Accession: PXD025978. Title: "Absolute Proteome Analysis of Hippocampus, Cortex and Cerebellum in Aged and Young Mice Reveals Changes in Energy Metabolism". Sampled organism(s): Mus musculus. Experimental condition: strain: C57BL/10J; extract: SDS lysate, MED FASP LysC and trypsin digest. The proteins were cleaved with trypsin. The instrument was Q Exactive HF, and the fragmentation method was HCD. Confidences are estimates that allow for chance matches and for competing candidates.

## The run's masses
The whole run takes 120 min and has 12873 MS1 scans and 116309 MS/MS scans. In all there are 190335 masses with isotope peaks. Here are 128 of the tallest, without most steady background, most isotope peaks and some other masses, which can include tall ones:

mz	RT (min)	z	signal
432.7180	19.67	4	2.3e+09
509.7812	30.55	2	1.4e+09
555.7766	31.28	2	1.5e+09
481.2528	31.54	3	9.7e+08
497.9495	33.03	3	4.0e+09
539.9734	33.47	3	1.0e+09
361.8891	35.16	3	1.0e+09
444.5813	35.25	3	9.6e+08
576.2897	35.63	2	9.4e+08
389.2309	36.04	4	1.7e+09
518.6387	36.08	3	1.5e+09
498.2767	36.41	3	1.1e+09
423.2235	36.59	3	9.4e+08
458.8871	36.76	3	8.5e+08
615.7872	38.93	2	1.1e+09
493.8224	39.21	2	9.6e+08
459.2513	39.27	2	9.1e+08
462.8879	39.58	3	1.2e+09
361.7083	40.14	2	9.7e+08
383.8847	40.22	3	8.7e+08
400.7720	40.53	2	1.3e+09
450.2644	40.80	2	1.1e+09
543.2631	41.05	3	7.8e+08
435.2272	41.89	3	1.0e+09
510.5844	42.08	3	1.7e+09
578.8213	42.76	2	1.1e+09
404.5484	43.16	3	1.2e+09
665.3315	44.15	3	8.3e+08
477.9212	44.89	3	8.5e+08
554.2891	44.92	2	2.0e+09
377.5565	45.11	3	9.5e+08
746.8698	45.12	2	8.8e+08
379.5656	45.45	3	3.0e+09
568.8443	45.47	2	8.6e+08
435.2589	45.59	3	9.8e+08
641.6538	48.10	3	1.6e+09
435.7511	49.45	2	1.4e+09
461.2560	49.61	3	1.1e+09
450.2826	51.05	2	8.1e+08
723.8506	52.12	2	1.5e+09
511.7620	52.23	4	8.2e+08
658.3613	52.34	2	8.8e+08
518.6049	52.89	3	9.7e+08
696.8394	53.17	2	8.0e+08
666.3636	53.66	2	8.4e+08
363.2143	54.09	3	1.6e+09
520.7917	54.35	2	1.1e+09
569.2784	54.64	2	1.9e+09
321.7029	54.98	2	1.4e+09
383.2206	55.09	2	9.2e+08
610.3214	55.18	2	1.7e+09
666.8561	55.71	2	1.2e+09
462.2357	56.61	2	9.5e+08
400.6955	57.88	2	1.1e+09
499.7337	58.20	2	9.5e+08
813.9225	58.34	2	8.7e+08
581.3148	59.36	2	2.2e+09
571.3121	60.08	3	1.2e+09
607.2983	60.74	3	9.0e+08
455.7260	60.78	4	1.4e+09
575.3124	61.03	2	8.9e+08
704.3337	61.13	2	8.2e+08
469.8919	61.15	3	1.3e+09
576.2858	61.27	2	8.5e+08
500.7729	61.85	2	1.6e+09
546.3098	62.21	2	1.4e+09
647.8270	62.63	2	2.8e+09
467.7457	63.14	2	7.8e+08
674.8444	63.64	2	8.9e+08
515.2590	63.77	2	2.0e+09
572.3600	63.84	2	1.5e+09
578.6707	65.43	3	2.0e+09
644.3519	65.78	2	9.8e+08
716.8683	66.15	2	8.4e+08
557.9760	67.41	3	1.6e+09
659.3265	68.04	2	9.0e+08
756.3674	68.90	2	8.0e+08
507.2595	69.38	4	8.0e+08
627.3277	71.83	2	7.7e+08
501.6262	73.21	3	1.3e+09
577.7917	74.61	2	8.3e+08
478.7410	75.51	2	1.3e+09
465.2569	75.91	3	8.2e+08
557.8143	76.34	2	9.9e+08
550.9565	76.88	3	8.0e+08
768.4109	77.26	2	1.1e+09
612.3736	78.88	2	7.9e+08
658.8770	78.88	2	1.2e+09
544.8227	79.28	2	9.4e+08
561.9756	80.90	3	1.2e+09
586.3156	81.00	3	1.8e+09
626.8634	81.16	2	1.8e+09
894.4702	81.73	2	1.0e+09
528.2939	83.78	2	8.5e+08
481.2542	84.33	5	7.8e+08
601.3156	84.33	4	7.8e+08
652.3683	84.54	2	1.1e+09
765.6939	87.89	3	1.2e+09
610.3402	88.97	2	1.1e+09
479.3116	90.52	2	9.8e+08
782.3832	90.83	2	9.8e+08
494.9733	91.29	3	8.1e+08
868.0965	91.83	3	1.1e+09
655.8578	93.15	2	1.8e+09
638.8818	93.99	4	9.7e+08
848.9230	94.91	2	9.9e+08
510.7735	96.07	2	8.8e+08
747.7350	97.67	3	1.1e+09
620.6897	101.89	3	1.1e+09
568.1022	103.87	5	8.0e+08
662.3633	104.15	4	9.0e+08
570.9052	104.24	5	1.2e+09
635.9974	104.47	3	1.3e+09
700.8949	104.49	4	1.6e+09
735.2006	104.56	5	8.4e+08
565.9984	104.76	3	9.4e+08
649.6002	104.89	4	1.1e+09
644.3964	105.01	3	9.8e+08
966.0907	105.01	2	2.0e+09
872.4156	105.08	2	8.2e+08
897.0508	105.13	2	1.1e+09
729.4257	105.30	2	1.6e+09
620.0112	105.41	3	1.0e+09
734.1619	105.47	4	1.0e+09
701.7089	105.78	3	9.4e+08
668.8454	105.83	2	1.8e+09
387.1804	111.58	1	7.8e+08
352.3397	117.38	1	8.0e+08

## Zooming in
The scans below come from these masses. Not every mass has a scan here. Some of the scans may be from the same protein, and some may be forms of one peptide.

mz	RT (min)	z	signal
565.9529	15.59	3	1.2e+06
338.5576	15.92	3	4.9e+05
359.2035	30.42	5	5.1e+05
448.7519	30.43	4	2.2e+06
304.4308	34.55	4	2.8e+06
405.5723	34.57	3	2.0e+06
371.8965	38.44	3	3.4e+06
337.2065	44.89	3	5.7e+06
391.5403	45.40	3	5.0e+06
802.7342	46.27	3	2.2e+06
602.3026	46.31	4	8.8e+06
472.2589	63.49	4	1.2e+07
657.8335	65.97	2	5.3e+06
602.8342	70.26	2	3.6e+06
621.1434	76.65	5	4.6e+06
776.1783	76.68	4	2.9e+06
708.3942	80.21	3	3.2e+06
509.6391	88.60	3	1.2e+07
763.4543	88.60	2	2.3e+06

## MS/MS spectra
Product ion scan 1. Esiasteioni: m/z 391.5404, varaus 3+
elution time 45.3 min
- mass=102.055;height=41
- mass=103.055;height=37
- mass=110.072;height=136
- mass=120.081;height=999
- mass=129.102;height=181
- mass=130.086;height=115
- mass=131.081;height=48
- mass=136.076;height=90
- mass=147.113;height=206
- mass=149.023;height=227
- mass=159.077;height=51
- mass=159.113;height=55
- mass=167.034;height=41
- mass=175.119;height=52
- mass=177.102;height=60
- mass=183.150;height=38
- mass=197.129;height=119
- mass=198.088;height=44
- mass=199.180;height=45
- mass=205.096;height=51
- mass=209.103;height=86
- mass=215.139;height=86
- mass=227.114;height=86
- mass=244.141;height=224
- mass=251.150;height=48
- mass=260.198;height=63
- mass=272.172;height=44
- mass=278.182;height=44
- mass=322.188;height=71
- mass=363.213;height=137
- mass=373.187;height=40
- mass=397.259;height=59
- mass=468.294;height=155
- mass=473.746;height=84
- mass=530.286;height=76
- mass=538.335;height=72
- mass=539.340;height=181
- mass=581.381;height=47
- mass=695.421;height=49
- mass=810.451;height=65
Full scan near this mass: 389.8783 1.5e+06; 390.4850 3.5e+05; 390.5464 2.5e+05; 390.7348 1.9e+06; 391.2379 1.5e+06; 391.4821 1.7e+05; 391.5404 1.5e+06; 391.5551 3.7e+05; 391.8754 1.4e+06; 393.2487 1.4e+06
Explained peaks: y1 +K = 147.11 | y2 +L = 260.20 | y3 +H = 397.26 | y4 +A = 468.29 | y5 +I = 581.38 | y6 +N = 695.42 | y7 +D = 810.45 | b2 +FG = 205.10 | y1-H2O = 129.10 | y1-NH3 = 130.09 | a2 = 177.10 | internal-SA-CO = 131.08 | internal-SA = 159.08 | internal-AH = 209.10 | internal-HL = 251.15 | internal-IAH = 322.19 | imm. H = 110.07 | imm. F = 120.08
Ranking:
* FGSADNIAHLK [confident]
From: Transmembrane and coiled-coil domains protein 2 (Tmcc2, Q80W04) (or a close relative)

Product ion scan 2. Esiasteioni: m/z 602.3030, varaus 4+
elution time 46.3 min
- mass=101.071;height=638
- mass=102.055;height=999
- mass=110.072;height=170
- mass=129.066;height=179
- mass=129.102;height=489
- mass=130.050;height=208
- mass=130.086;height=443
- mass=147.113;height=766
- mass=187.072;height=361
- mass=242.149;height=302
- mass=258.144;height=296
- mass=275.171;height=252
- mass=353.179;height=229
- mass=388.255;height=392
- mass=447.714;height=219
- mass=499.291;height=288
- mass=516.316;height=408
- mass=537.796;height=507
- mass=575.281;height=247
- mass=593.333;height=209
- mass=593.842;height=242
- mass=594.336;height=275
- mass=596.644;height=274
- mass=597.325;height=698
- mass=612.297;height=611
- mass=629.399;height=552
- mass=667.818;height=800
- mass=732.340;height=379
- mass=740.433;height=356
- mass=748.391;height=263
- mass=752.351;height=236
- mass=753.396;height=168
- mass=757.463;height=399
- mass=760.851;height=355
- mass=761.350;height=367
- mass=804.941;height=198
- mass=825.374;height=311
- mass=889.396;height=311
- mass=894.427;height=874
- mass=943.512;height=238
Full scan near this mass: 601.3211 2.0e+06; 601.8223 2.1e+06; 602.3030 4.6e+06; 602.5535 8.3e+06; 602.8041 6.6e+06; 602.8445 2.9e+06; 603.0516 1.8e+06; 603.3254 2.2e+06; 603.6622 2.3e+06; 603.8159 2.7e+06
Explained peaks: y1 +K = 147.11 | y2 +Q = 275.17 | y3 +L = 388.26 | y4 +Q = 516.32 | y5 +L = 629.40 | y6 +Q = 757.46 | y8 +GE = 943.51 | b8 = 894.43 | b8 2+ = 447.71 | b11 2+ +PTG = 575.28 | b13 2+ +GQ = 667.82 | b14 2+ +E = 732.34 | b15 2+ +G = 760.85 | b16 2+ +E = 825.37 | b17 2+ +Q = 889.40 | y1-H2O = 129.10 | y1-NH3 = 130.09 | y2-NH3 = 258.14 | y4-NH3 = 499.29 | y6-NH3 = 740.43 | internal-EG = 187.07 | internal-QL = 242.15 | imm. Q = 101.07 | imm. E = 102.06 | imm. H = 110.07 | b15 2+ isotope = 761.35
Ranking:
* GCTPHRELPTGGQEGEQLQLQK [confident]
From: Synaptosomal-associated protein 47 (Snap47, Q8R570)

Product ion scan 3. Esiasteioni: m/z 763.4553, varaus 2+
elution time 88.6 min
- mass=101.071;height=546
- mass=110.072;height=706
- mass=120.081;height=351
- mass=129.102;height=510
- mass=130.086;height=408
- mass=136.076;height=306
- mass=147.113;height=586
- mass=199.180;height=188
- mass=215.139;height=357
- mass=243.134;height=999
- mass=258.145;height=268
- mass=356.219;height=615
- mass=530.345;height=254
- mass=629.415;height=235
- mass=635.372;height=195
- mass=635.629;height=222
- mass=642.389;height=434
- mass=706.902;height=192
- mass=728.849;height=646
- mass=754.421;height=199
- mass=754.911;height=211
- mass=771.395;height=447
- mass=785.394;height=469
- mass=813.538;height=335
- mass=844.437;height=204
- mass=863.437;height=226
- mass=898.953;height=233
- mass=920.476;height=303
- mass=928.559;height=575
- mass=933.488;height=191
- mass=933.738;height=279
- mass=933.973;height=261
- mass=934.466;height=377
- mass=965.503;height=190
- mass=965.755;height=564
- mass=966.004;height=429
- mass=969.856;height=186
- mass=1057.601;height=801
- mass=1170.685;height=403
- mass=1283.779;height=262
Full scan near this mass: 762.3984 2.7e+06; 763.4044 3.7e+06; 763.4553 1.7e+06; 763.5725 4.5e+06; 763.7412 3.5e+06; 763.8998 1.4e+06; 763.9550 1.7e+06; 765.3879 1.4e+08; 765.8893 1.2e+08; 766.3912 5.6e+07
Explained peaks: y1 +K = 147.11 | y4 +LRN = 530.35 | y5 +V = 629.42 | y7 +AL = 813.54 | y8 +D = 928.56 | y9 +E = 1057.60 | y10 +L = 1170.69 | y11 +L = 1283.78 | y11 2+ = 642.39 | y12 2+ +E = 706.90 | b2 +IE = 243.13 | b3 +L = 356.22 | y1-H2O = 129.10 | y1-NH3 = 130.09 | a2 = 215.14
Ranking:
* IELLEDALVLRNK [confident]
From: Synaptosomal-associated protein 47 (Snap47, Q8R570)

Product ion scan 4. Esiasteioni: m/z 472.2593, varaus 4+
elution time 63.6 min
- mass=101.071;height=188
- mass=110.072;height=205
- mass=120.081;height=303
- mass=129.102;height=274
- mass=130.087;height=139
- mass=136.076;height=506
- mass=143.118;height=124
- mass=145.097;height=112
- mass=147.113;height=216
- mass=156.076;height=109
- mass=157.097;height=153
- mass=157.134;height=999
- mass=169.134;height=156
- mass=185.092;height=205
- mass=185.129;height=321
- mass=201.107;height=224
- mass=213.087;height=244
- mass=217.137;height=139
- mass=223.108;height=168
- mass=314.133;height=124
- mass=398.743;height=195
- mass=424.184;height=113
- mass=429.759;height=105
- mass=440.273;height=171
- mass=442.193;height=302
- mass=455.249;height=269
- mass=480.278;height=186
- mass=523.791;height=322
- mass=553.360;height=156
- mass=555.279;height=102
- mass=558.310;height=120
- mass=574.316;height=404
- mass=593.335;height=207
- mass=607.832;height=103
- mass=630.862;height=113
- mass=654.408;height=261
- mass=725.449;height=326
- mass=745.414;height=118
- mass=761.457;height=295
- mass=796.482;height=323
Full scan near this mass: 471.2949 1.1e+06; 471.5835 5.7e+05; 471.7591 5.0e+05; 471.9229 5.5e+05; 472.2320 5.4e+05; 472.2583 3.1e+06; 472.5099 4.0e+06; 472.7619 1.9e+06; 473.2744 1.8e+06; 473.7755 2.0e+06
Explained peaks: y1 +K = 147.11 | y3 +HR = 440.27 | y4 +L = 553.36 | y5 +T = 654.41 | y6 +A = 725.45 | y7 +A = 796.48 | y7 2+ = 398.74 | y8 2+ +Y = 480.28 | y9 2+ +S = 523.79 | y10 2+ +T = 574.32 | y11 2+ +I = 630.86 | y13 2+ +TQ = 745.41 | b2 +AL = 185.13 | y1-H2O = 129.10 | y1-NH3 = 130.09 | a2 = 157.13 | internal-PD-CO = 185.09 | internal-PD = 213.09 | internal-PDT = 314.13 | internal-PDTQ = 442.19 | internal-PDTQI = 555.28 | imm. Q = 101.07 | imm. H = 110.07 | imm. Y = 136.08
Ranking:
* ALPDTQITSYAATLHRK [confident]
From: Hyccin 2 (Hycc2, Q8C729)

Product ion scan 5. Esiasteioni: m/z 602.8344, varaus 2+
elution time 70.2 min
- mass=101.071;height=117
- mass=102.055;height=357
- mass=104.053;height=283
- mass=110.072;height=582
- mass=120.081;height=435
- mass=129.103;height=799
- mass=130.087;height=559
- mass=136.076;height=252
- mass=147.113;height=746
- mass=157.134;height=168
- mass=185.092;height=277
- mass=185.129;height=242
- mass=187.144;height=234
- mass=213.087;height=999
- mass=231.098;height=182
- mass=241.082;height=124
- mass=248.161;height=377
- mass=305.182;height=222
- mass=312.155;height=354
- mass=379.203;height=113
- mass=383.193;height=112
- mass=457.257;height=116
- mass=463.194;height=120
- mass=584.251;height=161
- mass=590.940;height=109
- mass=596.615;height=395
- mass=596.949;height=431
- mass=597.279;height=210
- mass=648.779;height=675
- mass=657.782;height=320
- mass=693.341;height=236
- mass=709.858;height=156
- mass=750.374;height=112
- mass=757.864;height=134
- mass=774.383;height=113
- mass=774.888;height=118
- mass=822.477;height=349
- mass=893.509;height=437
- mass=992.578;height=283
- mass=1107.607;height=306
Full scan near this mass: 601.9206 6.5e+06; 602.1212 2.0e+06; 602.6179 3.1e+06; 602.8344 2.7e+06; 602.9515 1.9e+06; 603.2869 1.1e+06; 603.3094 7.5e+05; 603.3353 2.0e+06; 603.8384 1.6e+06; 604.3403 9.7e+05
Explained peaks: y1 +K = 147.11 | y3 +SA = 305.18 | y7 = 822.48 | y8 +A = 893.51 | y9 +V = 992.58 | y10 +D = 1107.61 | b2 +PD = 213.09 | b3 +V = 312.16 | b4 +A = 383.19 | y1-H2O = 129.10 | y1-NH3 = 130.09 | a2 = 185.09 | imm. Q = 101.07 | imm. Y = 136.08
Ranking:
* PDVAYQLISAK [confident]
From: Synaptosomal-associated protein 47 (Snap47, Q8R570)

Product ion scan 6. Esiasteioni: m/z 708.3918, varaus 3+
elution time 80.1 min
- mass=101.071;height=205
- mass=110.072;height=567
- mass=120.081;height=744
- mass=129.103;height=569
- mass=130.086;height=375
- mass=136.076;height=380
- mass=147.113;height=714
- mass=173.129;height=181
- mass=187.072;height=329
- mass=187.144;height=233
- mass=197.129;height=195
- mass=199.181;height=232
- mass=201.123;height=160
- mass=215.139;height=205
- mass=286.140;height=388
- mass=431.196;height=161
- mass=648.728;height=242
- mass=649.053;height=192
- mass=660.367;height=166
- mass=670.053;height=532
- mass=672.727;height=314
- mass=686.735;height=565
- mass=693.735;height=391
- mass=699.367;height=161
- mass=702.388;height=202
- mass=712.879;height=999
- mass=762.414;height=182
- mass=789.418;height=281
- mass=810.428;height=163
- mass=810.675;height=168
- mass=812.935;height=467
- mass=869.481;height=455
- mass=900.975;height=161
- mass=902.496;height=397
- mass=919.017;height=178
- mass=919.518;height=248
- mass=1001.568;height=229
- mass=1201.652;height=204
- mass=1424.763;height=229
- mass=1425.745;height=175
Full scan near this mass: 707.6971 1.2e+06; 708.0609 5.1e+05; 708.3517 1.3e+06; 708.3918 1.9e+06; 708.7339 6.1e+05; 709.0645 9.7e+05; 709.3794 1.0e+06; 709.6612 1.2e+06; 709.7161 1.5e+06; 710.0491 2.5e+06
Explained peaks: y1 +K = 147.11 | y13 = 1424.76 | y13 2+ = 712.88 | y14 2+ +V = 762.41 | y15 2+ +T = 812.94 | y16 2+ +I = 869.48 | y17 2+ +V = 919.02 | b2 +EG = 187.07 | b3 +V = 286.14 | y1-H2O = 129.10 | y1-NH3 = 130.09 | parent-NH3 3+ = 702.39 | imm. H = 110.07 | y17 2+ isotope = 919.52
Ranking:
* EGVVITVPAIISERAESHSK isolated at M+1 [probable]
From: Synaptosomal-associated protein 47 (Snap47, Q8R570)

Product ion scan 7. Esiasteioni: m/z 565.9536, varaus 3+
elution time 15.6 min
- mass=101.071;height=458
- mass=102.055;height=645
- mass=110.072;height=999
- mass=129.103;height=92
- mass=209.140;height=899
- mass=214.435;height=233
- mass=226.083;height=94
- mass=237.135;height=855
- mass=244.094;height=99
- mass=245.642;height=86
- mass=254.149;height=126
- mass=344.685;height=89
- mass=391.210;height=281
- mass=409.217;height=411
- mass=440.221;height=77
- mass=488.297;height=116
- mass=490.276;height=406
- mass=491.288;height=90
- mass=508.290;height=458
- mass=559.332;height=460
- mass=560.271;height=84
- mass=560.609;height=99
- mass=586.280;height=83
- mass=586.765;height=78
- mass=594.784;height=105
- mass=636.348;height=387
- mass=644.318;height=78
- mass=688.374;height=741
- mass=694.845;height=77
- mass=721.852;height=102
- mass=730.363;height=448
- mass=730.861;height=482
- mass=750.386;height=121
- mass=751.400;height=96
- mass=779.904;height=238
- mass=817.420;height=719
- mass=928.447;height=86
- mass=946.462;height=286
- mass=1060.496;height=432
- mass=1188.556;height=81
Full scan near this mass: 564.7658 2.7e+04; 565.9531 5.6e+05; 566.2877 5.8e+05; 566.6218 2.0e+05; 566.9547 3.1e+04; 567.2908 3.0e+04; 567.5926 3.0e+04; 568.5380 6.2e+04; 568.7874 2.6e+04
Explained peaks: y4 = 488.30 | y5 +A = 559.33 | y6 +E = 688.37 | y6 2+ = 344.69 | y7 +E = 817.42 | y8 +E = 946.46 | y9 +N = 1060.50 | y10 +Q = 1188.56 | y10 2+ = 594.78 | y11 2+ +V = 644.32 | y12 2+ +T = 694.85 | y13 2+ +A = 730.36 | y14 2+ +V = 779.90 | b2 +HV = 237.14 | b4 +AT = 409.22 | b5 +V = 508.29 | b6 +Q = 636.35 | b7 +N = 750.39 | b8 2+ +E = 440.22 | y1-H2O = 129.10 | y8-H2O = 928.45 | y10-NH3 2+ = 586.28 | y13-NH3 2+ = 721.85 | b4-H2O = 391.21 | b5-H2O = 490.28 | b5-H2O 2+ = 245.64 | a2 = 209.14 | parent-NH3 3+ = 560.27 | internal-NE-H2O = 226.08 | internal-NE = 244.09 | imm. Q = 101.07 | imm. E = 102.06 | imm. H = 110.07 | parent-NH3 3+ isotope = 560.61 | y13 2+ isotope = 730.86
Ranking:
* HVATVQNEEEAQRGK [confident]
From: Uncharacterized protein C1orf21 homolog (Q8K207)

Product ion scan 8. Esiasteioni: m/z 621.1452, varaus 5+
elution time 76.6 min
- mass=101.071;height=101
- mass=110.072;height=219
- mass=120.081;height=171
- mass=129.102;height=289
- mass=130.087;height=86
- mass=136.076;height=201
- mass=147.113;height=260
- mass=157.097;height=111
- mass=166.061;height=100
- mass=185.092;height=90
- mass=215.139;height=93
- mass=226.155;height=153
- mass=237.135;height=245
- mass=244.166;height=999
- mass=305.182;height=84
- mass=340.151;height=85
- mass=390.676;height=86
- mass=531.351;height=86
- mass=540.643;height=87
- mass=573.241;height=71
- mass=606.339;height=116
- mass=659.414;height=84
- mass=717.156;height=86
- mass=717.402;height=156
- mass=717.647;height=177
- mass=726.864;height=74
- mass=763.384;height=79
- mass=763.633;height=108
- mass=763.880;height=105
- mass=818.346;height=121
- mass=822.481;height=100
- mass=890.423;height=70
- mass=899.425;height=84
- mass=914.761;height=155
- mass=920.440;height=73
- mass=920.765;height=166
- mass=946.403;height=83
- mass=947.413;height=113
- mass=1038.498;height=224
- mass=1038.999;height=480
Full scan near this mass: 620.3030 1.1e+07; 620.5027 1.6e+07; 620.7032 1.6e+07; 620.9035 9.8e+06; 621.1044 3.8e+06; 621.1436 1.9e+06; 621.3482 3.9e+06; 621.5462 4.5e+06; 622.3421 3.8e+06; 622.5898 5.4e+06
Compared with scan 5, this peptide measures about 1897.04 Da heavier. Recurring here: scan 5's y1, y3 and y7.
Explained peaks: y1 +K = 147.11 | y3 +SA = 305.18 | y5 +LI = 531.35 | y6 +Q = 659.41 | y7 +Y = 822.48 | b2 +VH = 237.14 | b8 = 899.43 | y1-H2O = 129.10 | y1-NH3 = 130.09 | imm. Q = 101.07 | imm. H = 110.07 | imm. F = 120.08 | imm. Y = 136.08
Ranking:
* VHSPYEVSIRQRFIGKPDVAYQLISAK [probable]
From: Synaptosomal-associated protein 47 (Snap47, Q8R570)

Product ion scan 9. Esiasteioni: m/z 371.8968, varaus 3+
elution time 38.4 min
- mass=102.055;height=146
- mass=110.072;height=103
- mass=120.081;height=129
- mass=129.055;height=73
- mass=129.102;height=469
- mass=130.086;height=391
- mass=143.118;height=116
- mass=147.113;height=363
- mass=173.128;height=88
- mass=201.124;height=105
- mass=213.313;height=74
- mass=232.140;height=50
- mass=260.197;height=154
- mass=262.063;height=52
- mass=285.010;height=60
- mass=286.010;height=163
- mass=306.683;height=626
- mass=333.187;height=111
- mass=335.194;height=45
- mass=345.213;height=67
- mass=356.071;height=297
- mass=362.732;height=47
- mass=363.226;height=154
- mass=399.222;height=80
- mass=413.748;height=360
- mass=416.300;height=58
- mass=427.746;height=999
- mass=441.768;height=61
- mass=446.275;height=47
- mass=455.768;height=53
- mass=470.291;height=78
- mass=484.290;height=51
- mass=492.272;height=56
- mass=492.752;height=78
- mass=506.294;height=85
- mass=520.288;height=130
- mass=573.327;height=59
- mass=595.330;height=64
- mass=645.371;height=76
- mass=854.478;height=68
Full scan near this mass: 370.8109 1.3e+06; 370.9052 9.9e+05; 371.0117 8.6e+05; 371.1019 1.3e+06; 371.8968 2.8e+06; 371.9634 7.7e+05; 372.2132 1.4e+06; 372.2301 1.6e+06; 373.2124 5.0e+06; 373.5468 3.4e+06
Explained peaks: y1 +K = 147.11 | y2 +I = 260.20 | b5 2+ = 306.68 | b6 2+ +L = 363.23 | b7 +E = 854.48 | b7 2+ = 427.75 | b8 2+ +I = 484.29 | y1-H2O = 129.10 | y1-NH3 = 130.09 | b5-NH3 = 595.33 | imm. E = 102.06
Ranking:
* RRAIDLEIK [confident]
From: Nexilin (Nexn, Q7TPW1)

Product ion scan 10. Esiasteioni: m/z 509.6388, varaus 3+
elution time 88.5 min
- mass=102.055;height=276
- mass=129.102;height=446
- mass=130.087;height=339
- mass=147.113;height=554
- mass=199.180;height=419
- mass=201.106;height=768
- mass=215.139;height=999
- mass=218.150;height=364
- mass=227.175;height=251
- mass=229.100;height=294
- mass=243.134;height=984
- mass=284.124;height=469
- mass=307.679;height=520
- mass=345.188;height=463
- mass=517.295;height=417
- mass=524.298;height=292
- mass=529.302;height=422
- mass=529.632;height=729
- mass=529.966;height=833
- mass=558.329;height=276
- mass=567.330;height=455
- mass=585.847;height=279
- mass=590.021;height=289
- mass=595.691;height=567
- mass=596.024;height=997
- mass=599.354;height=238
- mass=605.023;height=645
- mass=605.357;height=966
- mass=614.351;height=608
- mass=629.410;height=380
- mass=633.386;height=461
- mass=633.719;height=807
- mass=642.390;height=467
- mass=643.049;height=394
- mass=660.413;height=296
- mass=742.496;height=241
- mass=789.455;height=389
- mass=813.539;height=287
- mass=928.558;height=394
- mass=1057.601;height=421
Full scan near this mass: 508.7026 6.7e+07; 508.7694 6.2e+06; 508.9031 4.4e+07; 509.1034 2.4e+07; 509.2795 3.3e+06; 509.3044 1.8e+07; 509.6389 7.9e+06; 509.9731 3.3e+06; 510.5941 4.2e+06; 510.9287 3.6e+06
Explained peaks: y1 +K = 147.11 | y5 = 629.41 | y6 +L = 742.50 | y7 +A = 813.54 | y8 +D = 928.56 | y9 +E = 1057.60 | y9 2+ = 529.30 | y10 2+ +L = 585.85 | y11 2+ +L = 642.39 | b2 +IE = 243.13 | y1-H2O = 129.10 | y1-NH3 = 130.09 | a2 = 215.14 | imm. E = 102.06
Ranking:
* IELLEDALVLRNK isolated at M+1 [confident]
From: Synaptosomal-associated protein 47 (Snap47, Q8R570)

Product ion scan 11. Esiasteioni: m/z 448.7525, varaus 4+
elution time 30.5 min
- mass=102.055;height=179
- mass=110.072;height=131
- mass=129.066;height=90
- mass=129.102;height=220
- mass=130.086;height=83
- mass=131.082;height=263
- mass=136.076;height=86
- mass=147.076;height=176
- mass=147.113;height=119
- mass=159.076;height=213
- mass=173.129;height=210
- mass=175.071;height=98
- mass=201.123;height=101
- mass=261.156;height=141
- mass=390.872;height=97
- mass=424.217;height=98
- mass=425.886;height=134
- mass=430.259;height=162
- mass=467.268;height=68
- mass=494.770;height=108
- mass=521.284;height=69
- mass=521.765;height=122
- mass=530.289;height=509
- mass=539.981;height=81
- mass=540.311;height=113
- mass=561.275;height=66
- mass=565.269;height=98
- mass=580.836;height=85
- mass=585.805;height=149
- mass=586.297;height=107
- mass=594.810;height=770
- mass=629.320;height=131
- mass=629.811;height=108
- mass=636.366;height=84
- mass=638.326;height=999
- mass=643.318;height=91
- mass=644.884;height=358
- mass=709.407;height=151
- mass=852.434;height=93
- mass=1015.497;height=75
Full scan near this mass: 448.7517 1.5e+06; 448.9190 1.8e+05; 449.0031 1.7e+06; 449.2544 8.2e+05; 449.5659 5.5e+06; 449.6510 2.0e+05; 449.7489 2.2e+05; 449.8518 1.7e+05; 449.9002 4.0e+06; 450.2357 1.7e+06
Explained peaks: y1 +K = 147.11 | y11 2+ = 644.88 | y11 3+ = 430.26 | y12 2+ +E = 709.41 | y14 3+ +SL = 539.98 | b2 +SS = 175.07 | y1-H2O = 129.10 | y1-NH3 = 130.09 | y11-NH3 2+ = 636.37 | a2 = 147.08 | imm. E = 102.06 | imm. H = 110.07 | y14 3+ isotope = 540.31
Ranking:
* SSSLEPQRGSPHLLRK [probable]
From: Transmembrane and coiled-coil domains protein 2 (Tmcc2, Q80W04)

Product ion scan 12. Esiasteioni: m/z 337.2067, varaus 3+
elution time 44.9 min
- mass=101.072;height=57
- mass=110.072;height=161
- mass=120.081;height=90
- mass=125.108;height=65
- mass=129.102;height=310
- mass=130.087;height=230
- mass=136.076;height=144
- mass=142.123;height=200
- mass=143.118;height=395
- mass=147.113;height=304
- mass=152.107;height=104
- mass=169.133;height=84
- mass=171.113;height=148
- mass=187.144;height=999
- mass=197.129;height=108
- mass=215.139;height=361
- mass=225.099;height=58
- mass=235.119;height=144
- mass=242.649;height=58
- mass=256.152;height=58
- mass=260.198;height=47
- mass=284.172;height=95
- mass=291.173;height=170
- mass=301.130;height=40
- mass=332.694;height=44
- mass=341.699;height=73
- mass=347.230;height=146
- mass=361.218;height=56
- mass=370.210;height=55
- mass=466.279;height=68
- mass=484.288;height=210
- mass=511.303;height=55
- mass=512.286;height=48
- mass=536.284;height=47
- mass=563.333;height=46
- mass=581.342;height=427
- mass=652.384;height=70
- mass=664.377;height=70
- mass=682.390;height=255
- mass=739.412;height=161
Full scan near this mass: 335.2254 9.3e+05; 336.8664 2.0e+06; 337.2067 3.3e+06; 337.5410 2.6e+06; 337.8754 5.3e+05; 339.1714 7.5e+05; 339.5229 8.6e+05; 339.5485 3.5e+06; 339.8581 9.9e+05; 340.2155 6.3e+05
Explained peaks: y1 +K = 147.11 | y2 +L = 260.20 | y3 +S = 347.23 | y4 +H = 484.29 | y4 2+ = 242.65 | y5 +P = 581.34 | y5 2+ = 291.17 | y6 +T = 682.39 | y6 2+ = 341.70 | b2 +LT = 215.14 | y1-H2O = 129.10 | y1-NH3 = 130.09 | y4-H2O = 466.28 | y5-H2O = 563.33 | y6-H2O = 664.38 | y6-H2O 2+ = 332.69 | b2-H2O = 197.13 | a2 = 187.14 | internal-HS = 225.10 | internal-PH = 235.12 | imm. H = 110.07
Ranking:
* LTLTPHSLK [confident]
From: Synaptosomal-associated protein 47 (Snap47, Q8R570)

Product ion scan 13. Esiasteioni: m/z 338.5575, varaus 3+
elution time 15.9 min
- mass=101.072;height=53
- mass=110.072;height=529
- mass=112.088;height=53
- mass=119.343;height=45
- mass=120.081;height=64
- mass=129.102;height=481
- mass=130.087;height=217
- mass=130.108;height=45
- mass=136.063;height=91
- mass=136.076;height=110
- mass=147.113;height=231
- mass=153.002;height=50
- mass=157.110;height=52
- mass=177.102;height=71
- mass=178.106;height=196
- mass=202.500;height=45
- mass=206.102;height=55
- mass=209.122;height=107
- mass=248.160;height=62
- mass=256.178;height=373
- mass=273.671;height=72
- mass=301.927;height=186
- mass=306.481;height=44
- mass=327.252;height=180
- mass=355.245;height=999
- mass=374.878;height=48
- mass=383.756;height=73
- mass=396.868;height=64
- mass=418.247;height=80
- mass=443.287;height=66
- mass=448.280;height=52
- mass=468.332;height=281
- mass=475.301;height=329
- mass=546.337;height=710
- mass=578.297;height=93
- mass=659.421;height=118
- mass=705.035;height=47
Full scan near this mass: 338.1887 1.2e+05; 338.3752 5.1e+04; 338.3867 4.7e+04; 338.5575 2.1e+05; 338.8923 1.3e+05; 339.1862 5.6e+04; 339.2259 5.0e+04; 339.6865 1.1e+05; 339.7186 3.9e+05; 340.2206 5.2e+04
Explained peaks: y1 +K = 147.11 | y2 +T = 248.16 | y4 +AR = 475.30 | y5 +A = 546.34 | y5 2+ = 273.67 | y6 +L = 659.42 | b2 +RV = 256.18 | b3 +V = 355.25 | b4 +L = 468.33 | b7 2+ +AAR = 383.76 | y1-H2O = 129.10 | y1-NH3 = 130.09 | a3 = 327.25 | imm. R-NH3 = 112.09 | y1-H2O isotope = 130.11
Ranking:
* RVVLAARTK [confident]
From: Transmembrane protein 143 (Tmem143, Q8VD26)

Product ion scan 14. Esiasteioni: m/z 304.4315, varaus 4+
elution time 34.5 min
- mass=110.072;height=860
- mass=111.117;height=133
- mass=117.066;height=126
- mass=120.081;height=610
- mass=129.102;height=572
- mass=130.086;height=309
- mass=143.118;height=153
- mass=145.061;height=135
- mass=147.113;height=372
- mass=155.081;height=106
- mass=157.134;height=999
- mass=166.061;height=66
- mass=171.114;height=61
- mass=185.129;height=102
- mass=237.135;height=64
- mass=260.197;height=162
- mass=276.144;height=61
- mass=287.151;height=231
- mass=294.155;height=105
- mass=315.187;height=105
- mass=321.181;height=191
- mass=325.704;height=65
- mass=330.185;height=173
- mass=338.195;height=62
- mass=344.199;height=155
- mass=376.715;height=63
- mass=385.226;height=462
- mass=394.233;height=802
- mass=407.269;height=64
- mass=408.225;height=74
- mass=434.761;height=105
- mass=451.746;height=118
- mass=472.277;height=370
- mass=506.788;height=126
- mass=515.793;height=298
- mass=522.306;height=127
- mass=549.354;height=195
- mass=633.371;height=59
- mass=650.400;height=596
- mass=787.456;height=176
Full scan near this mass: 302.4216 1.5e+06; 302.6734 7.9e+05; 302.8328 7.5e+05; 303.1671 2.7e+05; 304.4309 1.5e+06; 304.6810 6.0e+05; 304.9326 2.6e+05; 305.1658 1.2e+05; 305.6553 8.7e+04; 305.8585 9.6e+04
Explained peaks: y1 +K = 147.11 | y4 +VRF = 549.35 | y5 +T = 650.40 | y5 2+ = 325.70 | y6 +H = 787.46 | y6 2+ = 394.23 | y8 2+ +GV = 472.28 | y8 3+ = 315.19 | y9 2+ +S = 515.79 | y9 3+ = 344.20 | b2 +AI = 185.13 | y1-H2O = 129.10 | y1-NH3 = 130.09 | y5-NH3 = 633.37 | y6-H2O 2+ = 385.23 | y7-H2O 2+ = 434.76 | y9-H2O 2+ = 506.79 | a2 = 157.13 | internal-SG-CO = 117.07 | internal-SG = 145.06 | internal-VH = 237.14 | internal-GVH = 294.16 | imm. H = 110.07 | imm. F = 120.08
Ranking:
* AISGVHTVRFK [confident]
From: Eukaryotic translation initiation factor 2 subunit 3, X-linked (Eif2s3x, Q9Z0N1) (or a close relative)

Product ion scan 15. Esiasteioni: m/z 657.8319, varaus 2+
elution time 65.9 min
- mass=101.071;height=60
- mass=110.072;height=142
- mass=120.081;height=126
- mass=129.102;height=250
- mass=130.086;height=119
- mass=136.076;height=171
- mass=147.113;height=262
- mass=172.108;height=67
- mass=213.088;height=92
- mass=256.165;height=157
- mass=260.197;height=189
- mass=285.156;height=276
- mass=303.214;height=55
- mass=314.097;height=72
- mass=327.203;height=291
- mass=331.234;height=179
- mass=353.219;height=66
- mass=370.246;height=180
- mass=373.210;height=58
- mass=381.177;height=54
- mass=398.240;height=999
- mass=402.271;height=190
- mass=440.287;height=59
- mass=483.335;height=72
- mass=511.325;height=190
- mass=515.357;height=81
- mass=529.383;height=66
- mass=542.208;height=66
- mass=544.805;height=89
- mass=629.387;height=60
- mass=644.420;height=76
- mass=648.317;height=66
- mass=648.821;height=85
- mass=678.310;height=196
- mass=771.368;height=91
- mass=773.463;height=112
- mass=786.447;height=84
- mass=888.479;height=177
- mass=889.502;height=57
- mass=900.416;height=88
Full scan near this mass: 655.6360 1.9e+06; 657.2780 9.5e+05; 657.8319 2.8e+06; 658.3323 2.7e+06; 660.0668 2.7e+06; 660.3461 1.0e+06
Explained peaks: y1 +K = 147.11 | y7 = 771.37 | y8 +E = 900.42 | y1-H2O = 129.10 | y1-NH3 = 130.09 | a1 = 101.07 | a2 = 172.11 | parent-H2O 2+ = 648.32 | parent-NH3 2+ = 648.82 | imm. F = 120.08
Ranking:
* QATLESSSFLCK isolated at M+1 [likely]
* KIQENQPENSK [unlikely]
The evidence is split between these peptides.
From: Guanylate cyclase soluble subunit alpha-2 (Gucy1a2, F8VQK3), if the peptide is right

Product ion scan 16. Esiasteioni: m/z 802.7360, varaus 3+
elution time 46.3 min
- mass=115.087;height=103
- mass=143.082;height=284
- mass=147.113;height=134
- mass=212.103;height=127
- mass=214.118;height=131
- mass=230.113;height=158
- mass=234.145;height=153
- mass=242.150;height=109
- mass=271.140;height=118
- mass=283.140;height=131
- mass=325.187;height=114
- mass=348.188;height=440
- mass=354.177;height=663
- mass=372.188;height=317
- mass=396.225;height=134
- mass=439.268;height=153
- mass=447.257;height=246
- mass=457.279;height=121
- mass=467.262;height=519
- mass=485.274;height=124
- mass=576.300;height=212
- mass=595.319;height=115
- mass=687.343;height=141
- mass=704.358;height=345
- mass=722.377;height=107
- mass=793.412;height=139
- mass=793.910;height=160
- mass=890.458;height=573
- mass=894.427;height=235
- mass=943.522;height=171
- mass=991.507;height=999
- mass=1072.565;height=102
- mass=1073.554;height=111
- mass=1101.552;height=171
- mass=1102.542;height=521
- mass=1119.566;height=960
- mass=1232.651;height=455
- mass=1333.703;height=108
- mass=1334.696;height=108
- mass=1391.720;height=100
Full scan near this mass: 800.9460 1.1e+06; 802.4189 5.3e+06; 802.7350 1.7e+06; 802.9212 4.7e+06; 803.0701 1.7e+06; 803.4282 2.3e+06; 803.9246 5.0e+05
The same neutral mass as scan 2, at another charge and at about the same time. Recurring here: scan 2's b8, y1 and y8.
Explained peaks: y1 +K = 147.11 | y8 = 943.52 | y9 +E = 1072.57 | b8 = 894.43
Ranking:
* GCTPHRELPTGGQEGEQLQLQK [possible]
From: Synaptosomal-associated protein 47 (Snap47, Q8R570), if the peptide is right

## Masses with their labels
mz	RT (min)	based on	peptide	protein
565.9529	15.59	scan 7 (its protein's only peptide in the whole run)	HVATVQNEEEAQRGK	Uncharacterized protein C1orf21 homolog (Q8K207) (rests on one peptide)
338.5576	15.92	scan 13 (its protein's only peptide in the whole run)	RVVLAARTK	Tmem143 (rests on one peptide)
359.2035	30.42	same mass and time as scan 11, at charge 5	SSSLEPQRGSPHLLRK	Tmcc2
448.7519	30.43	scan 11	SSSLEPQRGSPHLLRK	Tmcc2
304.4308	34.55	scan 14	AISGVHTVRFK	Eif2s3x (or a close relative)
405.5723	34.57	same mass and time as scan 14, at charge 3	AISGVHTVRFK	Eif2s3x (or a close relative)
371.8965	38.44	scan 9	RRAIDLEIK	Nexn
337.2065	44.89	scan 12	LTLTPHSLK	Snap47
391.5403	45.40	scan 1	FGSADNIAHLK	Tmcc2 (or a close relative)
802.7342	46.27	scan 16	GCTPHRELPTGGQEGEQLQLQK (uncertain)	Snap47, if the peptide is right
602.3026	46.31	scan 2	GCTPHRELPTGGQEGEQLQLQK	Snap47
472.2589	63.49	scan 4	ALPDTQITSYAATLHRK	Hycc2
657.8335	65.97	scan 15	QATLESSSFLCK isolated at M+1 (uncertain)	Gucy1a2, if the peptide is right
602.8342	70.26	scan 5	PDVAYQLISAK	Snap47
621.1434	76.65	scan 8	VHSPYEVSIRQRFIGKPDVAYQLISAK	Snap47
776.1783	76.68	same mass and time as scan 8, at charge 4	VHSPYEVSIRQRFIGKPDVAYQLISAK	Snap47
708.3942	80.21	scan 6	EGVVITVPAIISERAESHSK isolated at M+1	Snap47
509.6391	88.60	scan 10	IELLEDALVLRNK isolated at M+1	Snap47
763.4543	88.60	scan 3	IELLEDALVLRNK	Snap47

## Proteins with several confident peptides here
- Scans 1 and 11: 2 peptides of Transmembrane and coiled-coil domains protein 2 (Tmcc2, Q80W04). These scans cover residues 180-195 and 433-443 of its 706 residues. 1 of the peptides could also come from a close relative.
- Scans 2, 3, 5, 6, 8, 10 and 12: 6 peptides of Synaptosomal-associated protein 47 (Snap47, Q8R570). These scans cover residues 27-35, 206-225, 259-285, 301-313 and 329-350 of its 413 residues. Scan 16 may belong here too.